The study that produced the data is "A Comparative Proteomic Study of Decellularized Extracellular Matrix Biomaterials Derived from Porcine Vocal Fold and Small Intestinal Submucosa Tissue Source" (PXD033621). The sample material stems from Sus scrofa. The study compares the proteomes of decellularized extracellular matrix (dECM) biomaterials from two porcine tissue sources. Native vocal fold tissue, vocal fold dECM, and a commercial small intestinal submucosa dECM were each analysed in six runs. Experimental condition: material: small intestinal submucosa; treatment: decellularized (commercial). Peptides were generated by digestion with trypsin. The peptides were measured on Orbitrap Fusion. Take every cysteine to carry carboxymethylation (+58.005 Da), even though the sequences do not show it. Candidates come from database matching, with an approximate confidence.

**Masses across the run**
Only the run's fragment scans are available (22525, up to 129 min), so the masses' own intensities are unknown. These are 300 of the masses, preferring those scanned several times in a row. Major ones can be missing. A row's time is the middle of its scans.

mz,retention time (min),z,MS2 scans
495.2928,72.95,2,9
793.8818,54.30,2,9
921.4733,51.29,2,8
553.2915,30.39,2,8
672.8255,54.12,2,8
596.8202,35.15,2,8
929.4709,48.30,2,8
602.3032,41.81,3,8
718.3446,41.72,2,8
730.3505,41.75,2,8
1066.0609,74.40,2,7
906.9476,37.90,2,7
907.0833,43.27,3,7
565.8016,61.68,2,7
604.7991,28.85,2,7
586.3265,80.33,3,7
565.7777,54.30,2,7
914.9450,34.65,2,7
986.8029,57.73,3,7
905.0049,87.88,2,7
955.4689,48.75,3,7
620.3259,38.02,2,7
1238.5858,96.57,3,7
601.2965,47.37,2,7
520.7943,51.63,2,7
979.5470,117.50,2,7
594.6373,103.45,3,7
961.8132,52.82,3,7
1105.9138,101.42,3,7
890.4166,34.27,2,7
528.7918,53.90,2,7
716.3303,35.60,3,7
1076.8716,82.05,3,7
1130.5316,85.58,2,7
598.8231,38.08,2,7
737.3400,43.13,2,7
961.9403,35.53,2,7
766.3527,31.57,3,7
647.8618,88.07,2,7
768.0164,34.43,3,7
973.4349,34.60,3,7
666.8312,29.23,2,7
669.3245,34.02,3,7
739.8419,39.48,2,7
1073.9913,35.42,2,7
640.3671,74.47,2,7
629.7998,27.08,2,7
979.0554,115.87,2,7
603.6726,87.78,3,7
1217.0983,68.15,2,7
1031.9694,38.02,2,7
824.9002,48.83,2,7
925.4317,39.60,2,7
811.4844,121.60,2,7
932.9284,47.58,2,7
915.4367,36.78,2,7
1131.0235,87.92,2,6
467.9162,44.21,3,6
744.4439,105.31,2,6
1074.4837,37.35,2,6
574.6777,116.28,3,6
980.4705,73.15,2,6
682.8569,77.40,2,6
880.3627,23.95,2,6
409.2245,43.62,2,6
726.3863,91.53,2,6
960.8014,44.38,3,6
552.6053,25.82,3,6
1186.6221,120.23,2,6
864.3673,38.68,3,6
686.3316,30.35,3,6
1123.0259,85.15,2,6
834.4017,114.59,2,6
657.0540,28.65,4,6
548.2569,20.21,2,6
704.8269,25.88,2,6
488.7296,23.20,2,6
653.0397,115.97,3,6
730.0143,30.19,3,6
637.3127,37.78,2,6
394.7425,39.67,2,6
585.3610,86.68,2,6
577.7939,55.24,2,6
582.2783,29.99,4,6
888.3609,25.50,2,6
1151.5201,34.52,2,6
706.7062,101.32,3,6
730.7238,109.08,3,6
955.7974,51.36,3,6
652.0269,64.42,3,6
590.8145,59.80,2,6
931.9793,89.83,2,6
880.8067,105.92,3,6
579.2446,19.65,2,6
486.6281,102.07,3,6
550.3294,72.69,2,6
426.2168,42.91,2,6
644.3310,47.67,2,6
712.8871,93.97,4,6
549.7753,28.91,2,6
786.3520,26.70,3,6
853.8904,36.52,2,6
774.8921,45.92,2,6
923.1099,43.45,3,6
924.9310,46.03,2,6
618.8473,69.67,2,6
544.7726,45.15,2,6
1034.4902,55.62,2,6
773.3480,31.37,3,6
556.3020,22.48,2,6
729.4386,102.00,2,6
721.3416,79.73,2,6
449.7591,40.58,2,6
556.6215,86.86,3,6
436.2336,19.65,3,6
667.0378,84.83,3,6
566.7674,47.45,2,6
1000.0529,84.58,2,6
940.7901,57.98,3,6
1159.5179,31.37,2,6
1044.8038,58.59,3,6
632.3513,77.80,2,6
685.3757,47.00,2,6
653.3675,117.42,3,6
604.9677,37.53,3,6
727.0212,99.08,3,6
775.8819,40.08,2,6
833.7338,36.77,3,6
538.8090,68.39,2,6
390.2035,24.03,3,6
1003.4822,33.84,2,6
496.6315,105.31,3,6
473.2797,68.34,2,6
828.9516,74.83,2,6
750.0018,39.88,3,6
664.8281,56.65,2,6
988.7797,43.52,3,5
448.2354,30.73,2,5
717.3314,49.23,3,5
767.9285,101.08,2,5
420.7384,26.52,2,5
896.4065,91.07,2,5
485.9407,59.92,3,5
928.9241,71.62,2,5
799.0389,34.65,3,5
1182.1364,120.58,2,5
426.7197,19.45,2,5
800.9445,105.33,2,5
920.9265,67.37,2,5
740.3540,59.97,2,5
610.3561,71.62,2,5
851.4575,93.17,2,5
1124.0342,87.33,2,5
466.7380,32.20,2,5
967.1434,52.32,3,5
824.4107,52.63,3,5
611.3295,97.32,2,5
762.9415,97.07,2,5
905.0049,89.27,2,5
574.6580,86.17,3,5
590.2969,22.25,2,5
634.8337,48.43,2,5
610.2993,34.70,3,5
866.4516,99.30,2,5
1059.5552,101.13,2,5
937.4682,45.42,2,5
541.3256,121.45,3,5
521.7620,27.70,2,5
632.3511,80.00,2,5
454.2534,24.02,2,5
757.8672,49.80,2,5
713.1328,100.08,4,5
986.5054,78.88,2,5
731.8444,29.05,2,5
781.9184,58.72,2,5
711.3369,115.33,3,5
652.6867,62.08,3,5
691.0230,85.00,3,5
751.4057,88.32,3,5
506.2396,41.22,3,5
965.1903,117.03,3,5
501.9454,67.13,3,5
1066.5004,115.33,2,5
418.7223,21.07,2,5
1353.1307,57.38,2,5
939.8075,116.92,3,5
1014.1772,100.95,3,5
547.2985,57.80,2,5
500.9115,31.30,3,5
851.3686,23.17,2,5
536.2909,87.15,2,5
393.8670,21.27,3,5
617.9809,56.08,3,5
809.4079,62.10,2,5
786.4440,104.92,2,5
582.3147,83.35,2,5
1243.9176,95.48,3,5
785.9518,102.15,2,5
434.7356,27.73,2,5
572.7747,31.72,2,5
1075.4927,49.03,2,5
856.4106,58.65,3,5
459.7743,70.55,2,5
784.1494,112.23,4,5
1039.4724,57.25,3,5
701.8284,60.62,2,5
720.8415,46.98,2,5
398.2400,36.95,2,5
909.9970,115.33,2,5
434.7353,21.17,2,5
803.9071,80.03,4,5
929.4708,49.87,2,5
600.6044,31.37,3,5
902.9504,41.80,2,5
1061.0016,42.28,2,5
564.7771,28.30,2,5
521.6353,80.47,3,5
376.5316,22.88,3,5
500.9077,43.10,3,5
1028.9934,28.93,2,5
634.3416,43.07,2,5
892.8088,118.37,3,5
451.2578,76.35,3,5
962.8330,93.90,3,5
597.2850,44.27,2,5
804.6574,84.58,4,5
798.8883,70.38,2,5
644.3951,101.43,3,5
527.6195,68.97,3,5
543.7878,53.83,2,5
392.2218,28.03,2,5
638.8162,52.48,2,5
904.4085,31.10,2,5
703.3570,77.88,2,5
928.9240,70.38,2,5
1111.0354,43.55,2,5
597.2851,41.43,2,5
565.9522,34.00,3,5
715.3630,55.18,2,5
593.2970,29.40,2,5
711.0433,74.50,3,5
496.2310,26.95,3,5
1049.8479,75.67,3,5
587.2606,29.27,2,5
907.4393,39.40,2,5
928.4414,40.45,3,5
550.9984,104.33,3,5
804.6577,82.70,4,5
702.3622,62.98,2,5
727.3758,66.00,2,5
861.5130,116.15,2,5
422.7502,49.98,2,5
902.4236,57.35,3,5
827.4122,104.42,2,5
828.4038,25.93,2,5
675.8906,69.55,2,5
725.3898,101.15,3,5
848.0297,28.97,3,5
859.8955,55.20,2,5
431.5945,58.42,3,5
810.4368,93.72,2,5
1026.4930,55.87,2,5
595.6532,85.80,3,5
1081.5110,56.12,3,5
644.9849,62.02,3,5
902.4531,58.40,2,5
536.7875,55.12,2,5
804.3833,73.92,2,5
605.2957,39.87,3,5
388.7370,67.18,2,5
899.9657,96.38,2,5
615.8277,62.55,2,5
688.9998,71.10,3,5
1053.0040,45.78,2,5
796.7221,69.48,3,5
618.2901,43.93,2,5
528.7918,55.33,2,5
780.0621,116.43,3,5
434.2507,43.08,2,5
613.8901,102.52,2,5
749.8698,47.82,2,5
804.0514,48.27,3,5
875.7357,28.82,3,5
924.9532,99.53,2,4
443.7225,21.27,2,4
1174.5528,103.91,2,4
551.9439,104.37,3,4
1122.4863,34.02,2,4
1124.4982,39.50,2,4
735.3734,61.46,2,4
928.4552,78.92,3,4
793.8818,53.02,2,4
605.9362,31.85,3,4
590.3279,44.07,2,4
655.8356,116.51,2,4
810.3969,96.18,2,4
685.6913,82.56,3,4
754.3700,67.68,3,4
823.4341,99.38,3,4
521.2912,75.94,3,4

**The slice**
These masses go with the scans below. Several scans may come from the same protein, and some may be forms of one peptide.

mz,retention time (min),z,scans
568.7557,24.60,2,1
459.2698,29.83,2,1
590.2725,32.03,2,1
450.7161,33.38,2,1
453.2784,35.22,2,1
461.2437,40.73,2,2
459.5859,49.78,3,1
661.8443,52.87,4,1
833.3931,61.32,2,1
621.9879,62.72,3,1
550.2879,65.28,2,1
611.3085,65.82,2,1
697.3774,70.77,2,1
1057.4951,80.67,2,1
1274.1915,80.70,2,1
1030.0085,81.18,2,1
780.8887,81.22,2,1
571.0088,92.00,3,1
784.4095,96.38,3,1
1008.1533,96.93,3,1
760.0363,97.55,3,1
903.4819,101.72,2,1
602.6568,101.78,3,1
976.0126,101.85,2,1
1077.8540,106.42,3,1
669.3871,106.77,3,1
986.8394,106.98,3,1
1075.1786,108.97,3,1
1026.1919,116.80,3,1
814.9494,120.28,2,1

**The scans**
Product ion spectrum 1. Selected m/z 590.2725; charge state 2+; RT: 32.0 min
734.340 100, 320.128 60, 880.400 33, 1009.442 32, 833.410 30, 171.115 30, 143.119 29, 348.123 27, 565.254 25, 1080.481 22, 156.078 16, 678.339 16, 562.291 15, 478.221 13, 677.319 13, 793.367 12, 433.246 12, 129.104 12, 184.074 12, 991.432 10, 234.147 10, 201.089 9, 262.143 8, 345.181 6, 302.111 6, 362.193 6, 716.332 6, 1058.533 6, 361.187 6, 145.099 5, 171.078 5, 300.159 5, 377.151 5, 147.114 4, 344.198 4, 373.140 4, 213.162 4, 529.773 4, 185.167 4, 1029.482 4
Interpretation: VAESDLSSEDK (secure)
Fragment matches: 129.104 [y1-H2O], 143.119 [a2], 147.114 [y1], 171.115 [b2], 262.143 [y2], 300.159 [b3], 478.221 [y4], 565.254 [y5], 678.339 [y6], 793.367 [y7], 880.400 [y8], 991.432 [y9-H2O], 1009.442 [y9], 1080.481 [y10]

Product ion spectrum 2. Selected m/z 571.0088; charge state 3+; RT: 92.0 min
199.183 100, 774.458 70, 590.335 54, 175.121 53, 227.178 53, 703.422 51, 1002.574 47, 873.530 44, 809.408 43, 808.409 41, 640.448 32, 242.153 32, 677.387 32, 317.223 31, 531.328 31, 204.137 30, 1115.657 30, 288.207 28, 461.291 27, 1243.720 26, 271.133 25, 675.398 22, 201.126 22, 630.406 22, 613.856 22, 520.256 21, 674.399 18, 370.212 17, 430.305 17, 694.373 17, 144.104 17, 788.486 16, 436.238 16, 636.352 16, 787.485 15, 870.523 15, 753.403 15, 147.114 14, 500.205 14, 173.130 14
Interpretation: LLLQQLEVALETGKR (secure)
Fragment matches: 175.121 [y1], 199.183 [a2], 227.178 [b2], 242.153 [internal LQ], 370.212 [internal LQQ], 461.291 [y4], 590.335 [y5], 613.856 [y11-NH3++], 677.387 [y12-H2O++], 703.422 [y6], 774.458 [y7], 873.530 [y8], 1002.574 [y9], 1115.657 [y10], 1243.720 [y11]

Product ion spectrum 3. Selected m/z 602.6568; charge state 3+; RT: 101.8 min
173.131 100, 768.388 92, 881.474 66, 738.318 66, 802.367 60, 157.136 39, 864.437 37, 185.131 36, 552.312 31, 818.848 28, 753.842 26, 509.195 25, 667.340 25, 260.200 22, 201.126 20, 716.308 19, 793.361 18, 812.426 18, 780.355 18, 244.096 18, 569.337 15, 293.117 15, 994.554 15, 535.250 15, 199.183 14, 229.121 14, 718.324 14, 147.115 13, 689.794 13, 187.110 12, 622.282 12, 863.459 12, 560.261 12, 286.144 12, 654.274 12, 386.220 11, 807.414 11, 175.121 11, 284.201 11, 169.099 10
Interpretation: ALVEGVDQLLTDYEIK (secure)
Fragment matches: 147.115 [y1], 157.136 [a2], 185.131 [b2], 201.126 [internal VE-CO], 229.121 [internal VE], 244.096 [internal DQ], 260.200 [y2], 284.201 [b3], 286.144 [internal VEG], 293.117 [internal YE], 509.195 [internal TDYE], 552.312 [y4], 569.337 [b6], 667.340 [y5], 768.388 [y6], 812.426 [b8], 863.459 [y7-H2O], 881.474 [y7], 994.554 [y8]

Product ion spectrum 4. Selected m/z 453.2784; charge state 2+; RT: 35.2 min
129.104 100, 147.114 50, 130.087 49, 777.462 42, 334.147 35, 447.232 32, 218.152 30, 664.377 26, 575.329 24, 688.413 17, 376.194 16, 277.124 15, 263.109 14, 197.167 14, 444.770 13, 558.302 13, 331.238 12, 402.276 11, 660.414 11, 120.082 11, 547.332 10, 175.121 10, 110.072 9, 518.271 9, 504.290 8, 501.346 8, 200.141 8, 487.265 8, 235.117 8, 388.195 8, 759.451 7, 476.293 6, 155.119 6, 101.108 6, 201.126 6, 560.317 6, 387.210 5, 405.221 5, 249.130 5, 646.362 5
Interpretation: KEFGILAK (probable)
Fragment matches: 101.108 [a1], 120.082 [imm F], 129.104 [y1-H2O], 130.087 [y1-NH3], 147.114 [y1], 200.141 [y2-H2O], 201.126 [y2-NH3], 218.152 [y2], 277.124 [internal EF], 331.238 [y3], 334.147 [internal EFG], 387.210 [b3-H2O], 388.195 [b3-NH3], 405.221 [b3], 444.770 [p-NH3++], 447.232 [internal EFGI], 501.346 [y5], 547.332 [a5], 558.302 [b5-NH3], 575.329 [b5], 660.414 [a6], 688.413 [b6], 759.451 [b7], 777.462 [y7]

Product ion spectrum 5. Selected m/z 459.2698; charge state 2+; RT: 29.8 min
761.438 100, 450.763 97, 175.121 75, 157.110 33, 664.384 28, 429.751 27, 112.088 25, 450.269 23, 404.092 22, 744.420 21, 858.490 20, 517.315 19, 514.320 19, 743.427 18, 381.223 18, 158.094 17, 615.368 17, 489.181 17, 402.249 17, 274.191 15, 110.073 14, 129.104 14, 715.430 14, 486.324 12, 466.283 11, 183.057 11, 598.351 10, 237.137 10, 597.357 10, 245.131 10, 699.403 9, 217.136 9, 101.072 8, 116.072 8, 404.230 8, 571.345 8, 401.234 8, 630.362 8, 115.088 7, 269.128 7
Interpretation: RPFLTQR (secure)
Fragment matches: 101.072 [imm Q], 112.088 [imm R-NH3], 157.110 [y1-H2O], 158.094 [y1-NH3], 175.121 [y1], 217.136 [internal PF-CO], 237.137 [b2-NH3], 245.131 [internal PF], 381.223 [y6++], 401.234 [b3], 404.230 [y3], 450.269 [p-H2O++], 450.763 [p-NH3++], 486.324 [a4], 514.320 [b4], 517.315 [y4], 597.357 [b5-H2O], 615.368 [b5], 664.384 [y5], 715.430 [a6], 743.427 [b6], 761.438 [y6]

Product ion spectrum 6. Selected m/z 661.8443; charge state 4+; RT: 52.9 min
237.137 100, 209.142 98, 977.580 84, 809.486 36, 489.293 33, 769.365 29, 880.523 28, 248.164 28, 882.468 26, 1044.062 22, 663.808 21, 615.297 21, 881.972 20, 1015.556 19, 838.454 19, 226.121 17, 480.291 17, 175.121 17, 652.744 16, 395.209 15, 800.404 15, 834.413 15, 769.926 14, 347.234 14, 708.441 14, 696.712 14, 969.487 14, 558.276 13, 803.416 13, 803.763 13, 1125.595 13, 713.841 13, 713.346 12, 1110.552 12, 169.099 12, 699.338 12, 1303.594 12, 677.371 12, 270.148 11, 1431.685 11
Interpretation: HVSAYGPGLSHGM(+31.99)VNKPATFTIVTK (probable)
Fragment matches: 169.099 [internal PA], 209.142 [a2], 237.137 [b2], 248.164 [y2], 270.148 [internal PAT], 347.234 [y3], 395.209 [b4], 480.291 [y9-H2O++], 489.293 [y9++], 558.276 [b5], 615.297 [b6], 663.808 [b13++], 677.371 [y19+++], 708.441 [y6], 713.346 [b14++], 713.841 [b14++ 13C], 769.365 [b8], 769.926 [y14++], 803.416 [y23+++], 809.486 [y7], 834.413 [b16++], 838.454 [y15++], 880.523 [y8], 881.972 [y16++], 882.468 [b9], 969.487 [b10], 977.580 [y9], 1015.556 [y19++], 1044.062 [y20++], 1125.595 [y21++]

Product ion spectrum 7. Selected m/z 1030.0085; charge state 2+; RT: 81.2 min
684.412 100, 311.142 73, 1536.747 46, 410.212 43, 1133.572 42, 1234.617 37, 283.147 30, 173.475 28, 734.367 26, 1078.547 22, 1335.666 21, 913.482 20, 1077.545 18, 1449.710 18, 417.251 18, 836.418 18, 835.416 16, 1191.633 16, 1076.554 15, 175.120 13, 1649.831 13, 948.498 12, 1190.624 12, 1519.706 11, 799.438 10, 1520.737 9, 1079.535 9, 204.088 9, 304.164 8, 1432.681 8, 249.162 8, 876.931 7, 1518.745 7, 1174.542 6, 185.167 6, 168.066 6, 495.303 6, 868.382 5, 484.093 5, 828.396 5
Interpretation: YFVISNTTGYNDPAVLER (secure)
Fragment matches: 175.120 [y1], 283.147 [a2], 304.164 [y2], 311.142 [b2], 410.212 [b3], 417.251 [y3], 684.412 [y6], 799.438 [y7], 913.482 [y8], 948.498 [y17++], 1076.554 [y9], 1133.572 [y10], 1234.617 [y11], 1335.666 [y12], 1432.681 [y13-NH3], 1449.710 [y13], 1518.745 [y14-H2O], 1519.706 [y14-NH3], 1536.747 [y14], 1649.831 [y15]

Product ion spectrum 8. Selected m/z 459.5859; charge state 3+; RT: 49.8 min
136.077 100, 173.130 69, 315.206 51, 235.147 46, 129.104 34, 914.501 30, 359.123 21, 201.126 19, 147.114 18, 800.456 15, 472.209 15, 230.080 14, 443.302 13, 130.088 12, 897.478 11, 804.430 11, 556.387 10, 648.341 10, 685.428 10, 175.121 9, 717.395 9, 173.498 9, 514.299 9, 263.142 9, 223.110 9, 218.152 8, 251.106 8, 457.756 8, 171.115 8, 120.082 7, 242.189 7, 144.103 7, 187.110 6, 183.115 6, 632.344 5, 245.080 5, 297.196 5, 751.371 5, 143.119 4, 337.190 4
Interpretation: VYSLNDELKPAK (secure)
Fragment matches: 129.104 [y1-H2O], 130.088 [y1-NH3], 136.077 [imm Y], 147.114 [y1], 201.126 [y2-NH3], 218.152 [y2], 223.110 [internal YS-CO], 230.080 [internal ND], 235.147 [a2], 242.189 [internal LK], 245.080 [internal DE], 251.106 [internal YS], 263.142 [b2], 297.196 [y3-H2O], 315.206 [y3], 359.123 [internal NDE], 443.302 [y4], 457.756 [y8++], 472.209 [internal LNDE], 514.299 [y9++], 556.387 [y5], 685.428 [y6], 800.456 [y7], 897.478 [y8-NH3], 914.501 [y8]

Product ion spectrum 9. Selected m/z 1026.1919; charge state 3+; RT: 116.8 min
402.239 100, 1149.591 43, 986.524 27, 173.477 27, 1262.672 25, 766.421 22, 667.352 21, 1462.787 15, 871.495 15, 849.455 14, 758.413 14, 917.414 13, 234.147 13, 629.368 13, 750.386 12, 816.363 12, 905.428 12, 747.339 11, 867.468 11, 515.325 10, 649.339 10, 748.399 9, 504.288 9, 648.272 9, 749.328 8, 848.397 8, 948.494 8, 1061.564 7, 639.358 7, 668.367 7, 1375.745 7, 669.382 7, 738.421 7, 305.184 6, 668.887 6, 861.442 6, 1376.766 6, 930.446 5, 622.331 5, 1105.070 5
Interpretation: unidentified

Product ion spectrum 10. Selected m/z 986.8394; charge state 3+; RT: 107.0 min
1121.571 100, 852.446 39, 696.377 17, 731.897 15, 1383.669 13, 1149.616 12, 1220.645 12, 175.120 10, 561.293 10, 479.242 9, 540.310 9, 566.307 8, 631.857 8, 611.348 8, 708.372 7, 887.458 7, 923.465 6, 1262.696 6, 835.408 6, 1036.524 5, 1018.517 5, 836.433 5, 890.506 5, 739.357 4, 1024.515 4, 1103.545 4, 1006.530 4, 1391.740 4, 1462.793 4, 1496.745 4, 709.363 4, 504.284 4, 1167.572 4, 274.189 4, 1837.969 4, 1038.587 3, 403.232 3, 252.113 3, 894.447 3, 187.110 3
Interpretation: NHVQPYIPSILEALM(+31.99)VPTSQGFTEVR (probable)
Fragment matches: 175.120 [y1], 252.113 [b2], 274.189 [y2], 403.232 [y3], 479.242 [b4], 504.284 [y4], 540.310 [internal PSILE], 561.293 [y10++], 566.307 [b10-H2O++], 611.348 [internal PSILEA], 631.857 [b11++], 696.377 [b12++], 708.372 [y6], 731.897 [b13++], 739.357 [b6], 835.408 [b7-NH3], 836.433 [y7], 852.446 [b7], 923.465 [y8], 1018.517 [b9-H2O], 1024.515 [y9], 1036.524 [b9], 1103.545 [y10-H2O], 1121.571 [y10], 1149.616 [b10], 1220.645 [y11], 1262.696 [b11], 1383.669 [y12], 1391.740 [b12], 1462.793 [b13], 1496.745 [y13], 1837.969 [b16]

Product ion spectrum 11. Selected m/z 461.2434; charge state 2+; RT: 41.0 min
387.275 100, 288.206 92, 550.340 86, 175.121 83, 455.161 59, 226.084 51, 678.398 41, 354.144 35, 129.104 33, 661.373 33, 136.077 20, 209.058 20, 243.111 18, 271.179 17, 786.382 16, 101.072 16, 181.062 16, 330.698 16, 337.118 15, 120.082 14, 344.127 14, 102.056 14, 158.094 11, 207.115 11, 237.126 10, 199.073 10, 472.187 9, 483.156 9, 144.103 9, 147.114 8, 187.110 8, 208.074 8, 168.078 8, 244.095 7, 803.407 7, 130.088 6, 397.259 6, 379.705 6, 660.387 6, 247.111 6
Interpretation: ENQYVLR (secure)
Fragment matches: 101.072 [imm Q], 102.056 [a1], 136.077 [imm Y], 158.094 [y1-NH3], 175.121 [y1], 226.084 [b2-H2O], 243.111 [internal NQ], 244.095 [b2], 271.179 [y2-NH3], 288.206 [y2], 354.144 [b3-H2O], 387.275 [y3], 550.340 [y4], 661.373 [y5-NH3], 678.398 [y5]

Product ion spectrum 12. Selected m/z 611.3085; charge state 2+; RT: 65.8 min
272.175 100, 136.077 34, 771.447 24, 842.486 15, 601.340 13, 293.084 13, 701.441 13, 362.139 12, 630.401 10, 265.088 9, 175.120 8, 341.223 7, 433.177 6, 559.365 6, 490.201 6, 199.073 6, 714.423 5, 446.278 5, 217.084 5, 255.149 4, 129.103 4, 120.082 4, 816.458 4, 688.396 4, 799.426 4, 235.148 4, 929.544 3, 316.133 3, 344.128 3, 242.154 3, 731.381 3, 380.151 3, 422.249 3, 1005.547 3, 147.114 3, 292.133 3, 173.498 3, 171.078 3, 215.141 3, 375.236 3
Interpretation: ESYAGITLDPR (secure)
Fragment matches: 136.077 [imm Y], 175.120 [y1], 199.073 [b2-H2O], 215.141 [internal IT], 217.084 [b2], 242.154 [internal AGI], 255.149 [y2-NH3], 272.175 [y2], 292.133 [internal YAG], 362.139 [b3-H2O], 380.151 [b3], 433.177 [b4-H2O], 490.201 [b5-H2O], 601.340 [y5], 714.423 [y6], 771.447 [y7], 842.486 [y8], 1005.547 [y9]

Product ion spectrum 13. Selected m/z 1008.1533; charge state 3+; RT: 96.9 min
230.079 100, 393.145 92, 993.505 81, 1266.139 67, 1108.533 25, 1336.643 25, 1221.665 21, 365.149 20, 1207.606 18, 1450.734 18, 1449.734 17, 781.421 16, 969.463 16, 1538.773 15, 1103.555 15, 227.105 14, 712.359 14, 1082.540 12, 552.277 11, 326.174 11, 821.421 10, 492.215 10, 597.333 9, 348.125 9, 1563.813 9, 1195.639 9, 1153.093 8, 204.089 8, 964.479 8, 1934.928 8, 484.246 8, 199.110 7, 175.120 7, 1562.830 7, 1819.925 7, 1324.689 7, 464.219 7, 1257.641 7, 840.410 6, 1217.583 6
Interpretation: DNYVPEVSALDQEIIEVDPDTKEM(+31.99)LK (probable)
Fragment matches: 199.110 [internal PE-CO], 227.105 [internal PE], 230.079 [b2], 326.174 [internal VPE], 365.149 [a3], 393.145 [b3], 464.219 [a4], 484.246 [internal PEVSA], 492.215 [b4], 552.277 [y4], 597.333 [internal PEVSAL], 781.421 [y6], 993.505 [y8], 1103.555 [y19++], 1108.533 [y9], 1153.093 [y20++], 1207.606 [y10], 1257.641 [y22-NH3++], 1266.139 [y22++], 1336.643 [y11], 1449.734 [y12], 1450.734 [y12 13C], 1562.830 [y13], 1819.925 [y15], 1934.928 [y16]

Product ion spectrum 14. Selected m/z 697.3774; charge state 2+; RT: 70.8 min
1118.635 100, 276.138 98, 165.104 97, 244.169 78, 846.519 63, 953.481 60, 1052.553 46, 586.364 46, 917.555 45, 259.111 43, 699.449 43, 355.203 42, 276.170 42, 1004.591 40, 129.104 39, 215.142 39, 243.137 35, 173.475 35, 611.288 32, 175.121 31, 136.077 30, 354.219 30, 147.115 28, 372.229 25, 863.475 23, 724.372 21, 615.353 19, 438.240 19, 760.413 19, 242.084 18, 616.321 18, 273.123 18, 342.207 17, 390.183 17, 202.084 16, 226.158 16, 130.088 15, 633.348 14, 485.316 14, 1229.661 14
Interpretation: FQNSAFLTIQPK (secure)
Fragment matches: 129.104 [y1-H2O], 130.088 [y1-NH3], 147.115 [y1], 202.084 [internal NS], 215.142 [internal LT], 226.158 [y2-H2O], 244.169 [y2], 259.111 [b2-NH3], 273.123 [internal NSA], 276.138 [b2], 354.219 [y3-H2O], 355.203 [y3-NH3], 372.229 [y3], 390.183 [b3], 485.316 [y4], 586.364 [y5], 699.449 [y6], 846.519 [y7], 917.555 [y8], 1004.591 [y9], 1118.635 [y10], 1229.661 [y11-NH3]
Further peaks fit a co-eluting peptide: ELVVTQLGYDTR [z=2] - 175.121 [y1], 243.137 [b2], 276.170 [y2], 342.207 [b3], 611.288 [y5], 724.372 [y6], 953.481 [y8], 1052.553 [y9]

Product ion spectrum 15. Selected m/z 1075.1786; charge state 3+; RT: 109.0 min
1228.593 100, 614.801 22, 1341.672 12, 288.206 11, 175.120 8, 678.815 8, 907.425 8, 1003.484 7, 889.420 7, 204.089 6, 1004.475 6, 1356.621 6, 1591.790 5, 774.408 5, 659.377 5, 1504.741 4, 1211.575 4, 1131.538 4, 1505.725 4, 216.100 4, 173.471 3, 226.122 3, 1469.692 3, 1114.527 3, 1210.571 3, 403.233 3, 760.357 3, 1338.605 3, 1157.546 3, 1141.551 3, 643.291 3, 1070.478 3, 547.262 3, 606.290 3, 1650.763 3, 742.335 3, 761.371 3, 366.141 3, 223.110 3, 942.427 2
Interpretation: SQTSQDLFSYQALYSYIPQNDDELELR (secure)
Fragment matches: 175.120 [y1], 216.100 [b2], 226.122 [internal PQ], 288.206 [y2], 606.290 [y10-NH3++], 614.801 [y10++], 659.377 [y5], 760.357 [b7], 774.408 [y6], 907.425 [b8], 1003.484 [y8], 1131.538 [y9], 1210.571 [y10-H2O], 1211.575 [y10-NH3], 1228.593 [y10], 1338.605 [b12-H2O], 1341.672 [y11], 1356.621 [b12], 1469.692 [b13], 1504.741 [y12], 1591.790 [y13]

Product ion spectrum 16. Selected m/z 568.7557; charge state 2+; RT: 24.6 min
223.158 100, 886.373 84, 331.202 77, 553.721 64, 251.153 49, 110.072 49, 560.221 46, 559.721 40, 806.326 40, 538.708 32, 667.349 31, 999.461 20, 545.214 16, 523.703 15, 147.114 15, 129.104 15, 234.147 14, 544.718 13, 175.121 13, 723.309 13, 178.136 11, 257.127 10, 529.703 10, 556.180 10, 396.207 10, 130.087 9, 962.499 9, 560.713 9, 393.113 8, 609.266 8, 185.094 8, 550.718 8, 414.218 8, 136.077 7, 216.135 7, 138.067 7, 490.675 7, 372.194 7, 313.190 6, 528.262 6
Interpretation: HIYNM(+31.99)DPSK (probable)
Fragment matches: 110.072 [imm H], 129.104 [y1-H2O], 130.087 [y1-NH3], 136.077 [imm Y], 147.114 [y1], 185.094 [internal PS], 216.135 [y2-H2O], 223.158 [a2], 234.147 [y2], 251.153 [b2], 313.190 [y3-H2O], 331.202 [y3], 393.113 [internal NM(+31.99)D], 396.207 [b3-H2O], 414.218 [b3], 528.262 [b4], 556.180 [internal YNM(+31.99)D], 609.266 [y5], 723.309 [y6], 806.326 [b6], 886.373 [y7], 999.461 [y8]

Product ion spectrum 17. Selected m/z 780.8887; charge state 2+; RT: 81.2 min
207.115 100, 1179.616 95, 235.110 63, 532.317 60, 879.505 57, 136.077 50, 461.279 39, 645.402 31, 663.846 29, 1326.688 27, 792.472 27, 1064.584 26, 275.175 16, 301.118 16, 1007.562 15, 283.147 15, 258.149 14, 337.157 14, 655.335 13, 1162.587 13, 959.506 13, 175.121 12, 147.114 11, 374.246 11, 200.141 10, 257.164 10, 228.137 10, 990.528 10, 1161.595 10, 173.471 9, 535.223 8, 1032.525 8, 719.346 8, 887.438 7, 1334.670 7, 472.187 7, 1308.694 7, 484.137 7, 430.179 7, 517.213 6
Interpretation: AYFN(+0.98)GQSFIASVQK (secure)
Fragment matches: 136.077 [imm Y], 147.114 [y1], 200.141 [internal VQ-CO], 207.115 [a2], 228.137 [internal VQ], 235.110 [b2], 257.164 [y2-H2O], 258.149 [y2-NH3], 275.175 [y2], 301.118 [internal N(+0.98)GQ], 374.246 [y3], 461.279 [y4], 532.317 [y5], 645.402 [y6], 655.335 [y12-NH3++], 663.846 [y12++], 792.472 [y7], 879.505 [y8], 1007.562 [y9], 1064.584 [y10], 1161.595 [y11-H2O], 1162.587 [y11-NH3], 1179.616 [y11], 1326.688 [y12]

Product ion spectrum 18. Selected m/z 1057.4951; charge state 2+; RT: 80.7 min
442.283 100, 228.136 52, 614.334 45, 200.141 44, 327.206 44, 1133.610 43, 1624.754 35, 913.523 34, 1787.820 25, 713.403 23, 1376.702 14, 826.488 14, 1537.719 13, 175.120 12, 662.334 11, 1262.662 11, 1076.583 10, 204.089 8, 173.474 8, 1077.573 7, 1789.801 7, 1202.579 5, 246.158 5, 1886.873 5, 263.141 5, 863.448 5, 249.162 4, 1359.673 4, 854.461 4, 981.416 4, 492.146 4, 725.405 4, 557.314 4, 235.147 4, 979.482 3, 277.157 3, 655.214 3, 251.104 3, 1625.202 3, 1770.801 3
Interpretation: NIVYSCNEGYSLVGDPVAR (secure)
Fragment matches: 175.120 [y1], 200.141 [a2], 228.136 [b2], 235.147 [internal VY-CO], 246.158 [y2], 251.104 [internal YS], 263.141 [internal VY], 327.206 [b3], 442.283 [y4], 492.146 [internal SCNE], 557.314 [y5], 614.334 [y6], 713.403 [y7], 826.488 [y8], 913.523 [y9], 981.416 [b8], 1076.583 [y10], 1133.610 [y11], 1262.662 [y12], 1359.673 [y13-NH3], 1376.702 [y13], 1537.719 [y14], 1624.754 [y15], 1770.801 [y16-NH3], 1787.820 [y16], 1886.873 [y17]

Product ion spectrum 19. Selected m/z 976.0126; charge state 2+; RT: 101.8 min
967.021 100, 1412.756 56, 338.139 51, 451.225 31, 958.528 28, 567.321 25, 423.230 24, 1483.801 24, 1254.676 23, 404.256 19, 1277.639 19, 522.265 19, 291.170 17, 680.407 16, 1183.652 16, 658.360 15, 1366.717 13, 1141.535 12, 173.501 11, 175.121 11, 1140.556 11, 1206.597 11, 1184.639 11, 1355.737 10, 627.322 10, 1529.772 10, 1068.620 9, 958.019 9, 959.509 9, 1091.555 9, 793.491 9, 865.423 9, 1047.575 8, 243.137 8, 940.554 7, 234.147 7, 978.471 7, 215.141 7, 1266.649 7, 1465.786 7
Interpretation: QPELAGTADQFILYLGSK (secure)
Fragment matches: 215.141 [internal EL-CO], 234.147 [y2], 243.137 [internal EL], 291.170 [y3], 338.139 [b3-NH3], 404.256 [y4], 451.225 [b4-NH3], 522.265 [b5-NH3], 567.321 [y5], 680.407 [y6], 793.491 [y7], 865.423 [b9-H2O], 940.554 [y8], 967.021 [p-H2O++], 1068.620 [y9], 1140.556 [b11-H2O], 1141.535 [b11-NH3], 1183.652 [y10], 1254.676 [y11], 1355.737 [y12], 1366.717 [b13-H2O], 1412.756 [y13], 1465.786 [y14-H2O], 1483.801 [y14], 1529.772 [b14-H2O]

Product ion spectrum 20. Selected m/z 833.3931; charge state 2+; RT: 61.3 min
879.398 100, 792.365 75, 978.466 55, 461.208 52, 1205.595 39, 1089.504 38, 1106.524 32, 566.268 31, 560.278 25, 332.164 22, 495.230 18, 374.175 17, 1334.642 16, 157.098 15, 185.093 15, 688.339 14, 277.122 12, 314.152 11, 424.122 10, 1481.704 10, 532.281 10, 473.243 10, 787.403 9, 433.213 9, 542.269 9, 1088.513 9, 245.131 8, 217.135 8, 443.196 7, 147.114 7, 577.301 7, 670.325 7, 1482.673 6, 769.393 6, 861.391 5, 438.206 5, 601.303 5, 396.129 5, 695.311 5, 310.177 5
Interpretation: SPFEVQVSPEAGM(+31.99)QK (probable)
Fragment matches: 147.114 [y1], 157.098 [a2], 185.093 [b2], 217.135 [internal PF-CO], 245.131 [internal PF], 277.122 [internal FE], 314.152 [b3-H2O], 332.164 [b3], 374.175 [internal PFE], 433.213 [a4], 438.206 [y3], 443.196 [b4-H2O], 461.208 [b4], 473.243 [internal PFEV], 495.230 [y4], 532.281 [a5], 542.269 [b5-H2O], 560.278 [b5], 566.268 [y5], 601.303 [internal PFEVQ], 670.325 [b6-H2O], 688.339 [b6], 695.311 [y6], 769.393 [b7-H2O], 787.403 [b7], 792.365 [y7], 861.391 [y8-H2O], 879.398 [y8], 978.466 [y9], 1088.513 [y10-H2O], 1089.504 [y10-NH3], 1106.524 [y10], 1205.595 [y11], 1334.642 [y12], 1481.704 [y13]

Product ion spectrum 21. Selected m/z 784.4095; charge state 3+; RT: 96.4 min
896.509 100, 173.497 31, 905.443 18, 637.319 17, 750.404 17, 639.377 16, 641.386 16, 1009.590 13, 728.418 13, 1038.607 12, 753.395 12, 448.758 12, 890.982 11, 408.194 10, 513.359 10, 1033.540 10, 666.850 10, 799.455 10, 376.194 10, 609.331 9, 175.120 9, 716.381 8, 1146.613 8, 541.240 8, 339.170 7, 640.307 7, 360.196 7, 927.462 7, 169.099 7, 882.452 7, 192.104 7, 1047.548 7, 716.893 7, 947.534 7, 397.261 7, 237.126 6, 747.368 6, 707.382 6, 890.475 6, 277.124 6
Interpretation: YTIM(+31.99)VLFANQEIPASPFHIK (uncertain)
Fragment matches: 169.099 [internal PA], 237.126 [a2], 277.124 [internal IM(+31.99)], 360.196 [b3-H2O], 376.194 [internal IM(+31.99)V], 397.261 [y3], 448.758 [y8++], 541.240 [b4], 637.319 [internal PASPFH], 640.307 [b5], 641.386 [y5], 728.418 [y6], 753.395 [b6], 799.455 [y7], 882.452 [b7-H2O], 896.509 [y8], 1009.590 [y9]

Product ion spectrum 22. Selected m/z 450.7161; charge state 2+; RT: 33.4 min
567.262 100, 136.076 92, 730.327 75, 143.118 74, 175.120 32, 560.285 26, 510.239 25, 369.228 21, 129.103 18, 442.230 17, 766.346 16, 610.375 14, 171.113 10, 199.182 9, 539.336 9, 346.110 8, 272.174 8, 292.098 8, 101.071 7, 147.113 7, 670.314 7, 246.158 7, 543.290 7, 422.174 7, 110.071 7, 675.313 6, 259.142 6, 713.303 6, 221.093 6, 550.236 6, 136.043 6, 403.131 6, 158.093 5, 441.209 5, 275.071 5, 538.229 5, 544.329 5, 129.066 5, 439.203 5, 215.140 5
Interpretation: GIYGAM(+31.99)TR (probable)
Fragment matches: 101.071 [internal GA-CO], 129.066 [internal GA], 136.076 [imm Y], 143.118 [a2], 158.093 [y1-NH3], 171.113 [b2], 175.120 [y1], 221.093 [internal YG], 259.142 [y2-NH3], 292.098 [internal GAM(+31.99)], 422.174 [y3-NH3], 439.203 [y3], 510.239 [y4], 550.236 [y5-NH3], 567.262 [y5], 713.303 [y6-NH3], 730.327 [y6]

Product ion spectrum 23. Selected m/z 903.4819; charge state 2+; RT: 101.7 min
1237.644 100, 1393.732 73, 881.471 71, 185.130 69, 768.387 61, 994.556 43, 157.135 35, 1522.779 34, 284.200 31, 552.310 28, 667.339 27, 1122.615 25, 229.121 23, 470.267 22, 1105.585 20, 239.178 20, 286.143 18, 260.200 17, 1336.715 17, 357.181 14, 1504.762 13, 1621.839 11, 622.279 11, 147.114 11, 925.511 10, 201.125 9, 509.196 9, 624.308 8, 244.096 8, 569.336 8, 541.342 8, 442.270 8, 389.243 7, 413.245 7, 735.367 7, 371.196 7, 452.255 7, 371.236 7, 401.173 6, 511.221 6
Same neutral mass as scan 3, in a different charge state and at about the same time. Shared peaks include scan 3's b6, y1, y2, y4, y5, y6, y7 and y8.
Interpretation: ALVEGVDQLLTDYEIK (secure)
Fragment matches: 147.114 [y1], 157.135 [a2], 185.130 [b2], 201.125 [internal VE-CO], 229.121 [internal VE], 244.096 [internal DQ], 260.200 [y2], 284.200 [b3], 286.143 [internal VEG], 357.181 [internal DQL], 371.236 [y3-H2O], 389.243 [y3], 401.173 [internal EGVD], 413.245 [b4], 442.270 [a5], 452.255 [b5-H2O], 470.267 [b5], 509.196 [internal TDYE], 541.342 [a6], 552.310 [y4], 569.336 [b6], 667.339 [y5], 768.387 [y6], 881.471 [y7], 925.511 [b9], 994.556 [y8], 1105.585 [y9-NH3], 1122.615 [y9], 1237.644 [y10], 1336.715 [y11], 1393.732 [y12], 1504.762 [y13-H2O], 1522.779 [y13], 1621.839 [y14]

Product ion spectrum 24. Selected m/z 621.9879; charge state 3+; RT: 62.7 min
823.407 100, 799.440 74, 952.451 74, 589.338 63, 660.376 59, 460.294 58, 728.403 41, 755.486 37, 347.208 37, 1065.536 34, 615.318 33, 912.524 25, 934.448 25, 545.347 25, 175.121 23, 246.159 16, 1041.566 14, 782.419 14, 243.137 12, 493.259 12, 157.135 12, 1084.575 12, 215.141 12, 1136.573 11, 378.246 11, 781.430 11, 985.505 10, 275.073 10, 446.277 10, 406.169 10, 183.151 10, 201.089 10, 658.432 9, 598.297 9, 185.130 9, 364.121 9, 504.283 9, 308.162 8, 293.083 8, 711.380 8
Interpretation: KTQEQLALEM(+31.99)AELTAR (probable)
Fragment matches: 157.135 [internal LA-CO], 175.121 [y1], 185.130 [internal LA], 201.089 [internal AE], 215.141 [internal LT], 243.137 [internal LE], 246.159 [y2], 275.073 [internal EM(+31.99)-H2O], 293.083 [internal EM(+31.99)], 308.162 [b5++], 347.208 [y3], 364.121 [internal EM(+31.99)A], 406.169 [internal LEM(+31.99)], 460.294 [y4], 589.338 [y5], 615.318 [b5], 660.376 [y6], 711.380 [b6-NH3], 728.403 [b6], 781.430 [b7-H2O], 782.419 [b7-NH3], 799.440 [b7], 823.407 [y7], 912.524 [b8], 934.448 [y8-H2O], 952.451 [y8], 1041.566 [b9], 1065.536 [y9], 1136.573 [y10]

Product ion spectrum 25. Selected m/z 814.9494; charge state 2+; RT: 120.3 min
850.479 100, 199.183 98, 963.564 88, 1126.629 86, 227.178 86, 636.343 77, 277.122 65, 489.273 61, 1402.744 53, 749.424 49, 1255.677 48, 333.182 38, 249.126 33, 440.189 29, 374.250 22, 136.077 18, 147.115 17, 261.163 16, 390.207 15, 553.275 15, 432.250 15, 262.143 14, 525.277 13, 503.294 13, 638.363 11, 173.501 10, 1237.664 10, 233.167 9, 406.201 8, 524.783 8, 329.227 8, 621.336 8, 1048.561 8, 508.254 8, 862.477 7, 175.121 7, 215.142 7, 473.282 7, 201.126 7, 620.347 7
Interpretation: LLFEYLTLFGVADK (secure)
Fragment matches: 136.077 [imm Y], 147.115 [y1], 199.183 [a2], 215.142 [internal LT], 227.178 [b2], 233.167 [internal LF-CO], 249.126 [internal FE-CO], 261.163 [internal LF], 262.143 [y2], 277.122 [internal FE], 333.182 [y3], 374.250 [b3], 390.207 [internal LFE], 406.201 [internal EYL], 432.250 [y4], 440.189 [internal FEY], 473.282 [y9-H2O++], 489.273 [y5], 503.294 [b4], 553.275 [internal LFEY], 636.343 [y6], 749.424 [y7], 850.479 [y8], 862.477 [b7-H2O], 963.564 [y9], 1126.629 [y10], 1237.664 [y11-H2O], 1255.677 [y11], 1402.744 [y12]

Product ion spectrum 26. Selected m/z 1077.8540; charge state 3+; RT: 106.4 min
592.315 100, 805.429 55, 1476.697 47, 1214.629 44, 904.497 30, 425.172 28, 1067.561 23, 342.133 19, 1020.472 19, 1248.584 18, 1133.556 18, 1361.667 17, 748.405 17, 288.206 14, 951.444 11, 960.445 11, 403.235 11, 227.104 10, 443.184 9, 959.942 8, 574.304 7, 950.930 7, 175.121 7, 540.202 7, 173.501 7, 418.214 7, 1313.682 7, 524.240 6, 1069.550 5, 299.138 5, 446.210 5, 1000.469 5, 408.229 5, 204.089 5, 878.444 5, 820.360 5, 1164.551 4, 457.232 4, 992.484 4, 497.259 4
Interpretation: KGEFAGDDSLLDLDPEDTVFYVGGVPSNFK (probable)
Fragment matches: 227.104 [internal PE], 299.138 [internal PSN], 342.133 [internal DPE], 408.229 [y3], 443.184 [internal PEDT], 446.210 [internal PSNF], 457.232 [internal LDLD], 574.304 [y5-H2O], 592.315 [y5], 748.405 [y7], 805.429 [y8], 820.360 [b8], 878.444 [y16++], 904.497 [y9], 950.930 [b18-H2O++], 959.942 [b18++], 960.445 [b18++ 13C], 992.484 [y18++], 1000.469 [b19-H2O++], 1020.472 [b10], 1067.561 [y10], 1133.556 [b11], 1164.551 [b21++], 1214.629 [y11], 1248.584 [b12], 1361.667 [b13], 1476.697 [b14]

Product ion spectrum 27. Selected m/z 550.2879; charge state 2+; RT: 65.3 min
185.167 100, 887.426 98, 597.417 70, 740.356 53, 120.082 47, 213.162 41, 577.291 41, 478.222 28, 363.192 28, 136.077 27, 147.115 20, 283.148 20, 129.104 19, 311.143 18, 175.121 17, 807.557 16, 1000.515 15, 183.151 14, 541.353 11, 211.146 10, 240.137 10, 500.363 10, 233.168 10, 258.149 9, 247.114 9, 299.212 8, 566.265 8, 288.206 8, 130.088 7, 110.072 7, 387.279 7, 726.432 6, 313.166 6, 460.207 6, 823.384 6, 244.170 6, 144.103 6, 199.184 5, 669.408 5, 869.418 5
Interpretation: VLFYVDSEK (secure)
Fragment matches: 120.082 [imm F], 129.104 [y1-H2O], 130.088 [y1-NH3], 136.077 [imm Y], 147.115 [y1], 185.167 [a2], 213.162 [b2], 258.149 [y2-H2O], 283.148 [internal FY-CO], 311.143 [internal FY], 363.192 [y3], 460.207 [y4-H2O], 478.222 [y4], 577.291 [y5], 740.356 [y6], 869.418 [y7-H2O], 887.426 [y7], 1000.515 [y8]

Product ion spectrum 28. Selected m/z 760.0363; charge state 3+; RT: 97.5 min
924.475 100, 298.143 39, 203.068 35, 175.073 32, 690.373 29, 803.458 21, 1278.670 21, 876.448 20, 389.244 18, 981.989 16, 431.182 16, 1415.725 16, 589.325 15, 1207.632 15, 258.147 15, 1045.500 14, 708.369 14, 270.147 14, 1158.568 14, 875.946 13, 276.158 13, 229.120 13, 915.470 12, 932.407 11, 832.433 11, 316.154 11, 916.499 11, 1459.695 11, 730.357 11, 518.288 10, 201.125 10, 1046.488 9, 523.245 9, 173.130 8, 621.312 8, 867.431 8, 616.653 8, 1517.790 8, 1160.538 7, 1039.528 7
Interpretation: DSLDPSFTHAM(+31.99)QLLTAEIEK (probable)
Fragment matches: 173.130 [internal SL-CO], 175.073 [a2], 201.125 [internal SL], 203.068 [b2], 229.120 [internal LD], 258.147 [y2-H2O], 276.158 [y2], 298.143 [b3-H2O], 316.154 [b3], 389.244 [y3], 431.182 [b4], 518.288 [y4], 589.325 [y5], 690.373 [y6], 708.369 [y12++], 803.458 [y7], 832.433 [y14++], 867.431 [y15-NH3++], 875.946 [y15++], 876.448 [y15++ 13C], 915.470 [y16-H2O++], 924.475 [y16++], 981.989 [y17++], 1207.632 [y10], 1278.670 [y11], 1415.725 [y12]

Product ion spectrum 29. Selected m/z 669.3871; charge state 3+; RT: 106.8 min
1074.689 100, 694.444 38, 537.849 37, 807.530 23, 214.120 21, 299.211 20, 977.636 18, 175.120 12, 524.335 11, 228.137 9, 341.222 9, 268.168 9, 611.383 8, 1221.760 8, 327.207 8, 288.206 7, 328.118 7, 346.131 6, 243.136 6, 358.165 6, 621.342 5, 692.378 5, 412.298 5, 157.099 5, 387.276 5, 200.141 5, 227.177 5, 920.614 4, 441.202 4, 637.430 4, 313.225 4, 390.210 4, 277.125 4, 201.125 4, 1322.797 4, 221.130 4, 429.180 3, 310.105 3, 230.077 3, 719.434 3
Interpretation: VGGLLEDTFPGLLGLHVLR (secure)
Fragment matches: 157.099 [b2], 175.120 [y1], 214.120 [b3], 227.177 [internal LL], 228.137 [internal GGL], 243.136 [internal LE], 268.168 [internal PGL], 288.206 [y2], 299.211 [a4], 327.207 [b4], 328.118 [internal EDT-H2O], 341.222 [internal GGLL], 346.131 [internal EDT], 358.165 [internal LED], 387.276 [y3], 524.335 [y4], 537.849 [y10++], 611.383 [y11++], 694.444 [y6], 807.530 [y7], 920.614 [y8], 977.636 [y9], 1074.689 [y10], 1221.760 [y11], 1322.797 [y12]

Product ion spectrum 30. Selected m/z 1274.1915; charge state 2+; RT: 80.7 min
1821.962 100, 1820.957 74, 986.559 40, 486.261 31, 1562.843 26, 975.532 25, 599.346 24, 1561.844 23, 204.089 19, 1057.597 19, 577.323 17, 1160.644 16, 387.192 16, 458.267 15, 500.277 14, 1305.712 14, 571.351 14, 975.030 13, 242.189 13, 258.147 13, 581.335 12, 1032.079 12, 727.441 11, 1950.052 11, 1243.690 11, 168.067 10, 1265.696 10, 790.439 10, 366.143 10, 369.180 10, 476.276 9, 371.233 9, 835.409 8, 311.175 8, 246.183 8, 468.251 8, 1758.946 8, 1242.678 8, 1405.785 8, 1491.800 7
Interpretation: VETGVLKPGM(+31.99)VVTFAPVNVTTEVK (uncertain)
Fragment matches: 242.189 [internal LK], 246.183 [y2], 258.147 [internal TGV], 311.175 [internal PVN], 369.180 [b4-H2O], 371.233 [internal TGVL], 387.192 [b4], 458.267 [y4-H2O], 468.251 [b5-H2O], 476.276 [y4], 486.261 [b5], 571.351 [a6], 577.323 [y5], 581.335 [b6-H2O], 599.346 [b6], 727.441 [b7], 790.439 [y7], 975.030 [y18++], 975.532 [y18++ 13C], 986.559 [y9], 1057.597 [y10], 1242.678 [b12], 1243.690 [b12 13C], 1265.696 [p-NH3++], 1305.712 [y12], 1561.844 [b15], 1562.843 [b15 13C], 1820.957 [y17], 1821.962 [y17 13C]

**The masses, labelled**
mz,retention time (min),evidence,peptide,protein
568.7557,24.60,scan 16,HIYNM(+31.99)DPSK,Laminin subunit alpha-4 (A0A8D0VTD4)
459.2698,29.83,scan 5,RPFLTQR,Laminin subunit alpha-4 (A0A8D0VTD4)
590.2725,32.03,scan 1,VAESDLSSEDK,a variant or close relative of C7
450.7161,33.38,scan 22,GIYGAM(+31.99)TR,Complement component C5 (Q6VPV1)
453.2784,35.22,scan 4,KEFGILAK,Kinetochore associated 1 (A0A8D0VCB1)
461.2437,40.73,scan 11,ENQYVLR,Laminin subunit alpha-4 (A0A8D0VTD4)
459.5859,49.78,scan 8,VYSLNDELKPAK,Complement component C5 (Q6VPV1)
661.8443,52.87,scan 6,HVSAYGPGLSHGM(+31.99)VNKPATFTIVTK,Filamin-C isoform b (A0A480U5F8)
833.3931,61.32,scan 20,SPFEVQVSPEAGM(+31.99)QK,Filamin-C isoform b (A0A480U5F8)
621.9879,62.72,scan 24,KTQEQLALEM(+31.99)AELTAR,MSN
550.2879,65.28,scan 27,VLFYVDSEK,C7
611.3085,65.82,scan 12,ESYAGITLDPR,Complement component C5 (Q6VPV1)
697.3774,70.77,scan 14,FQNSAFLTIQPK,Complement component C5 (Q6VPV1)
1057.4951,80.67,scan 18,NIVYSCNEGYSLVGDPVAR,C7
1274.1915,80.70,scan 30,VETGVLKPGM(+31.99)VVTFAPVNVTTEVK (only a guess),"EEF1A, if the peptide is right"
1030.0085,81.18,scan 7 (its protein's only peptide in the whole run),YFVISNTTGYNDPAVLER,Protein farnesyltransferase/geranylgeranyltransferase type-1 subunit alpha (A0A8D0NRX8) (rests on one peptide)
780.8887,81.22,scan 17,AYFN(+0.98)GQSFIASVQK,Laminin subunit alpha-4 (A0A8D0VTD4)
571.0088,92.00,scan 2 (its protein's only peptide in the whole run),LLLQQLEVALETGKR,NAA25 (rests on one peptide)
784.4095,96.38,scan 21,YTIM(+31.99)VLFANQEIPASPFHIK (only a guess),"Filamin-C isoform b (A0A480U5F8), if the peptide is right"
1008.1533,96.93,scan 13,DNYVPEVSALDQEIIEVDPDTKEM(+31.99)LK,RPS17
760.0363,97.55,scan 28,DSLDPSFTHAM(+31.99)QLLTAEIEK,"KH domain-containing, RNA-binding, signal transduction-associated protein 1 (A0A8D1MG85)"
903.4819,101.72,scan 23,ALVEGVDQLLTDYEIK,Complement component C5 (Q6VPV1)
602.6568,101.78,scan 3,ALVEGVDQLLTDYEIK,Complement component C5 (Q6VPV1)
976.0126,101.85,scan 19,QPELAGTADQFILYLGSK,Laminin subunit alpha-4 (A0A8D0VTD4)
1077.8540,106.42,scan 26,KGEFAGDDSLLDLDPEDTVFYVGGVPSNFK,Laminin subunit alpha-4 (A0A8D0VTD4)
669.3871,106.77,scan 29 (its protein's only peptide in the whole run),VGGLLEDTFPGLLGLHVLR,Insulin-like growth factor-binding protein complex acid labile subunit (A0A4X1VZ10) (rests on one peptide)
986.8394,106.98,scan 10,NHVQPYIPSILEALM(+31.99)VPTSQGFTEVR,Protein Niban 2 (A0A480IMC0)
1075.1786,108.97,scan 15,SQTSQDLFSYQALYSYIPQNDDELELR,SORBS1
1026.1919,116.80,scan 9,unlabelled,-
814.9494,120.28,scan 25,LLFEYLTLFGVADK,HARS1

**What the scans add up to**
- Scans 1, 18 and 27: 3 peptides of Complement component C7 (C7, Q9TUQ3) or of its close relatives.
- Scans 3, 8, 12, 14, 22 and 23: 5 peptides of Complement component C5 (Q6VPV1). These scans cover residues 79-90, 145-156, 937-955 and 1439-1454 of its 1677 residues.
- Scans 5, 11, 16, 17, 19 and 26: 6 peptides of Laminin subunit alpha-4 (A0A8D0VTD4). These scans cover residues 322-328, 427-433, 865-882, 957-986, 1017-1025 and 1231-1244 of its 1817 residues.
- Scans 6 and 20: 2 peptides of Filamin-C isoform b (A0A480U5F8). These scans cover residues 560-574 and 1829-1853 of its 2693 residues. Scan 21 may belong here too.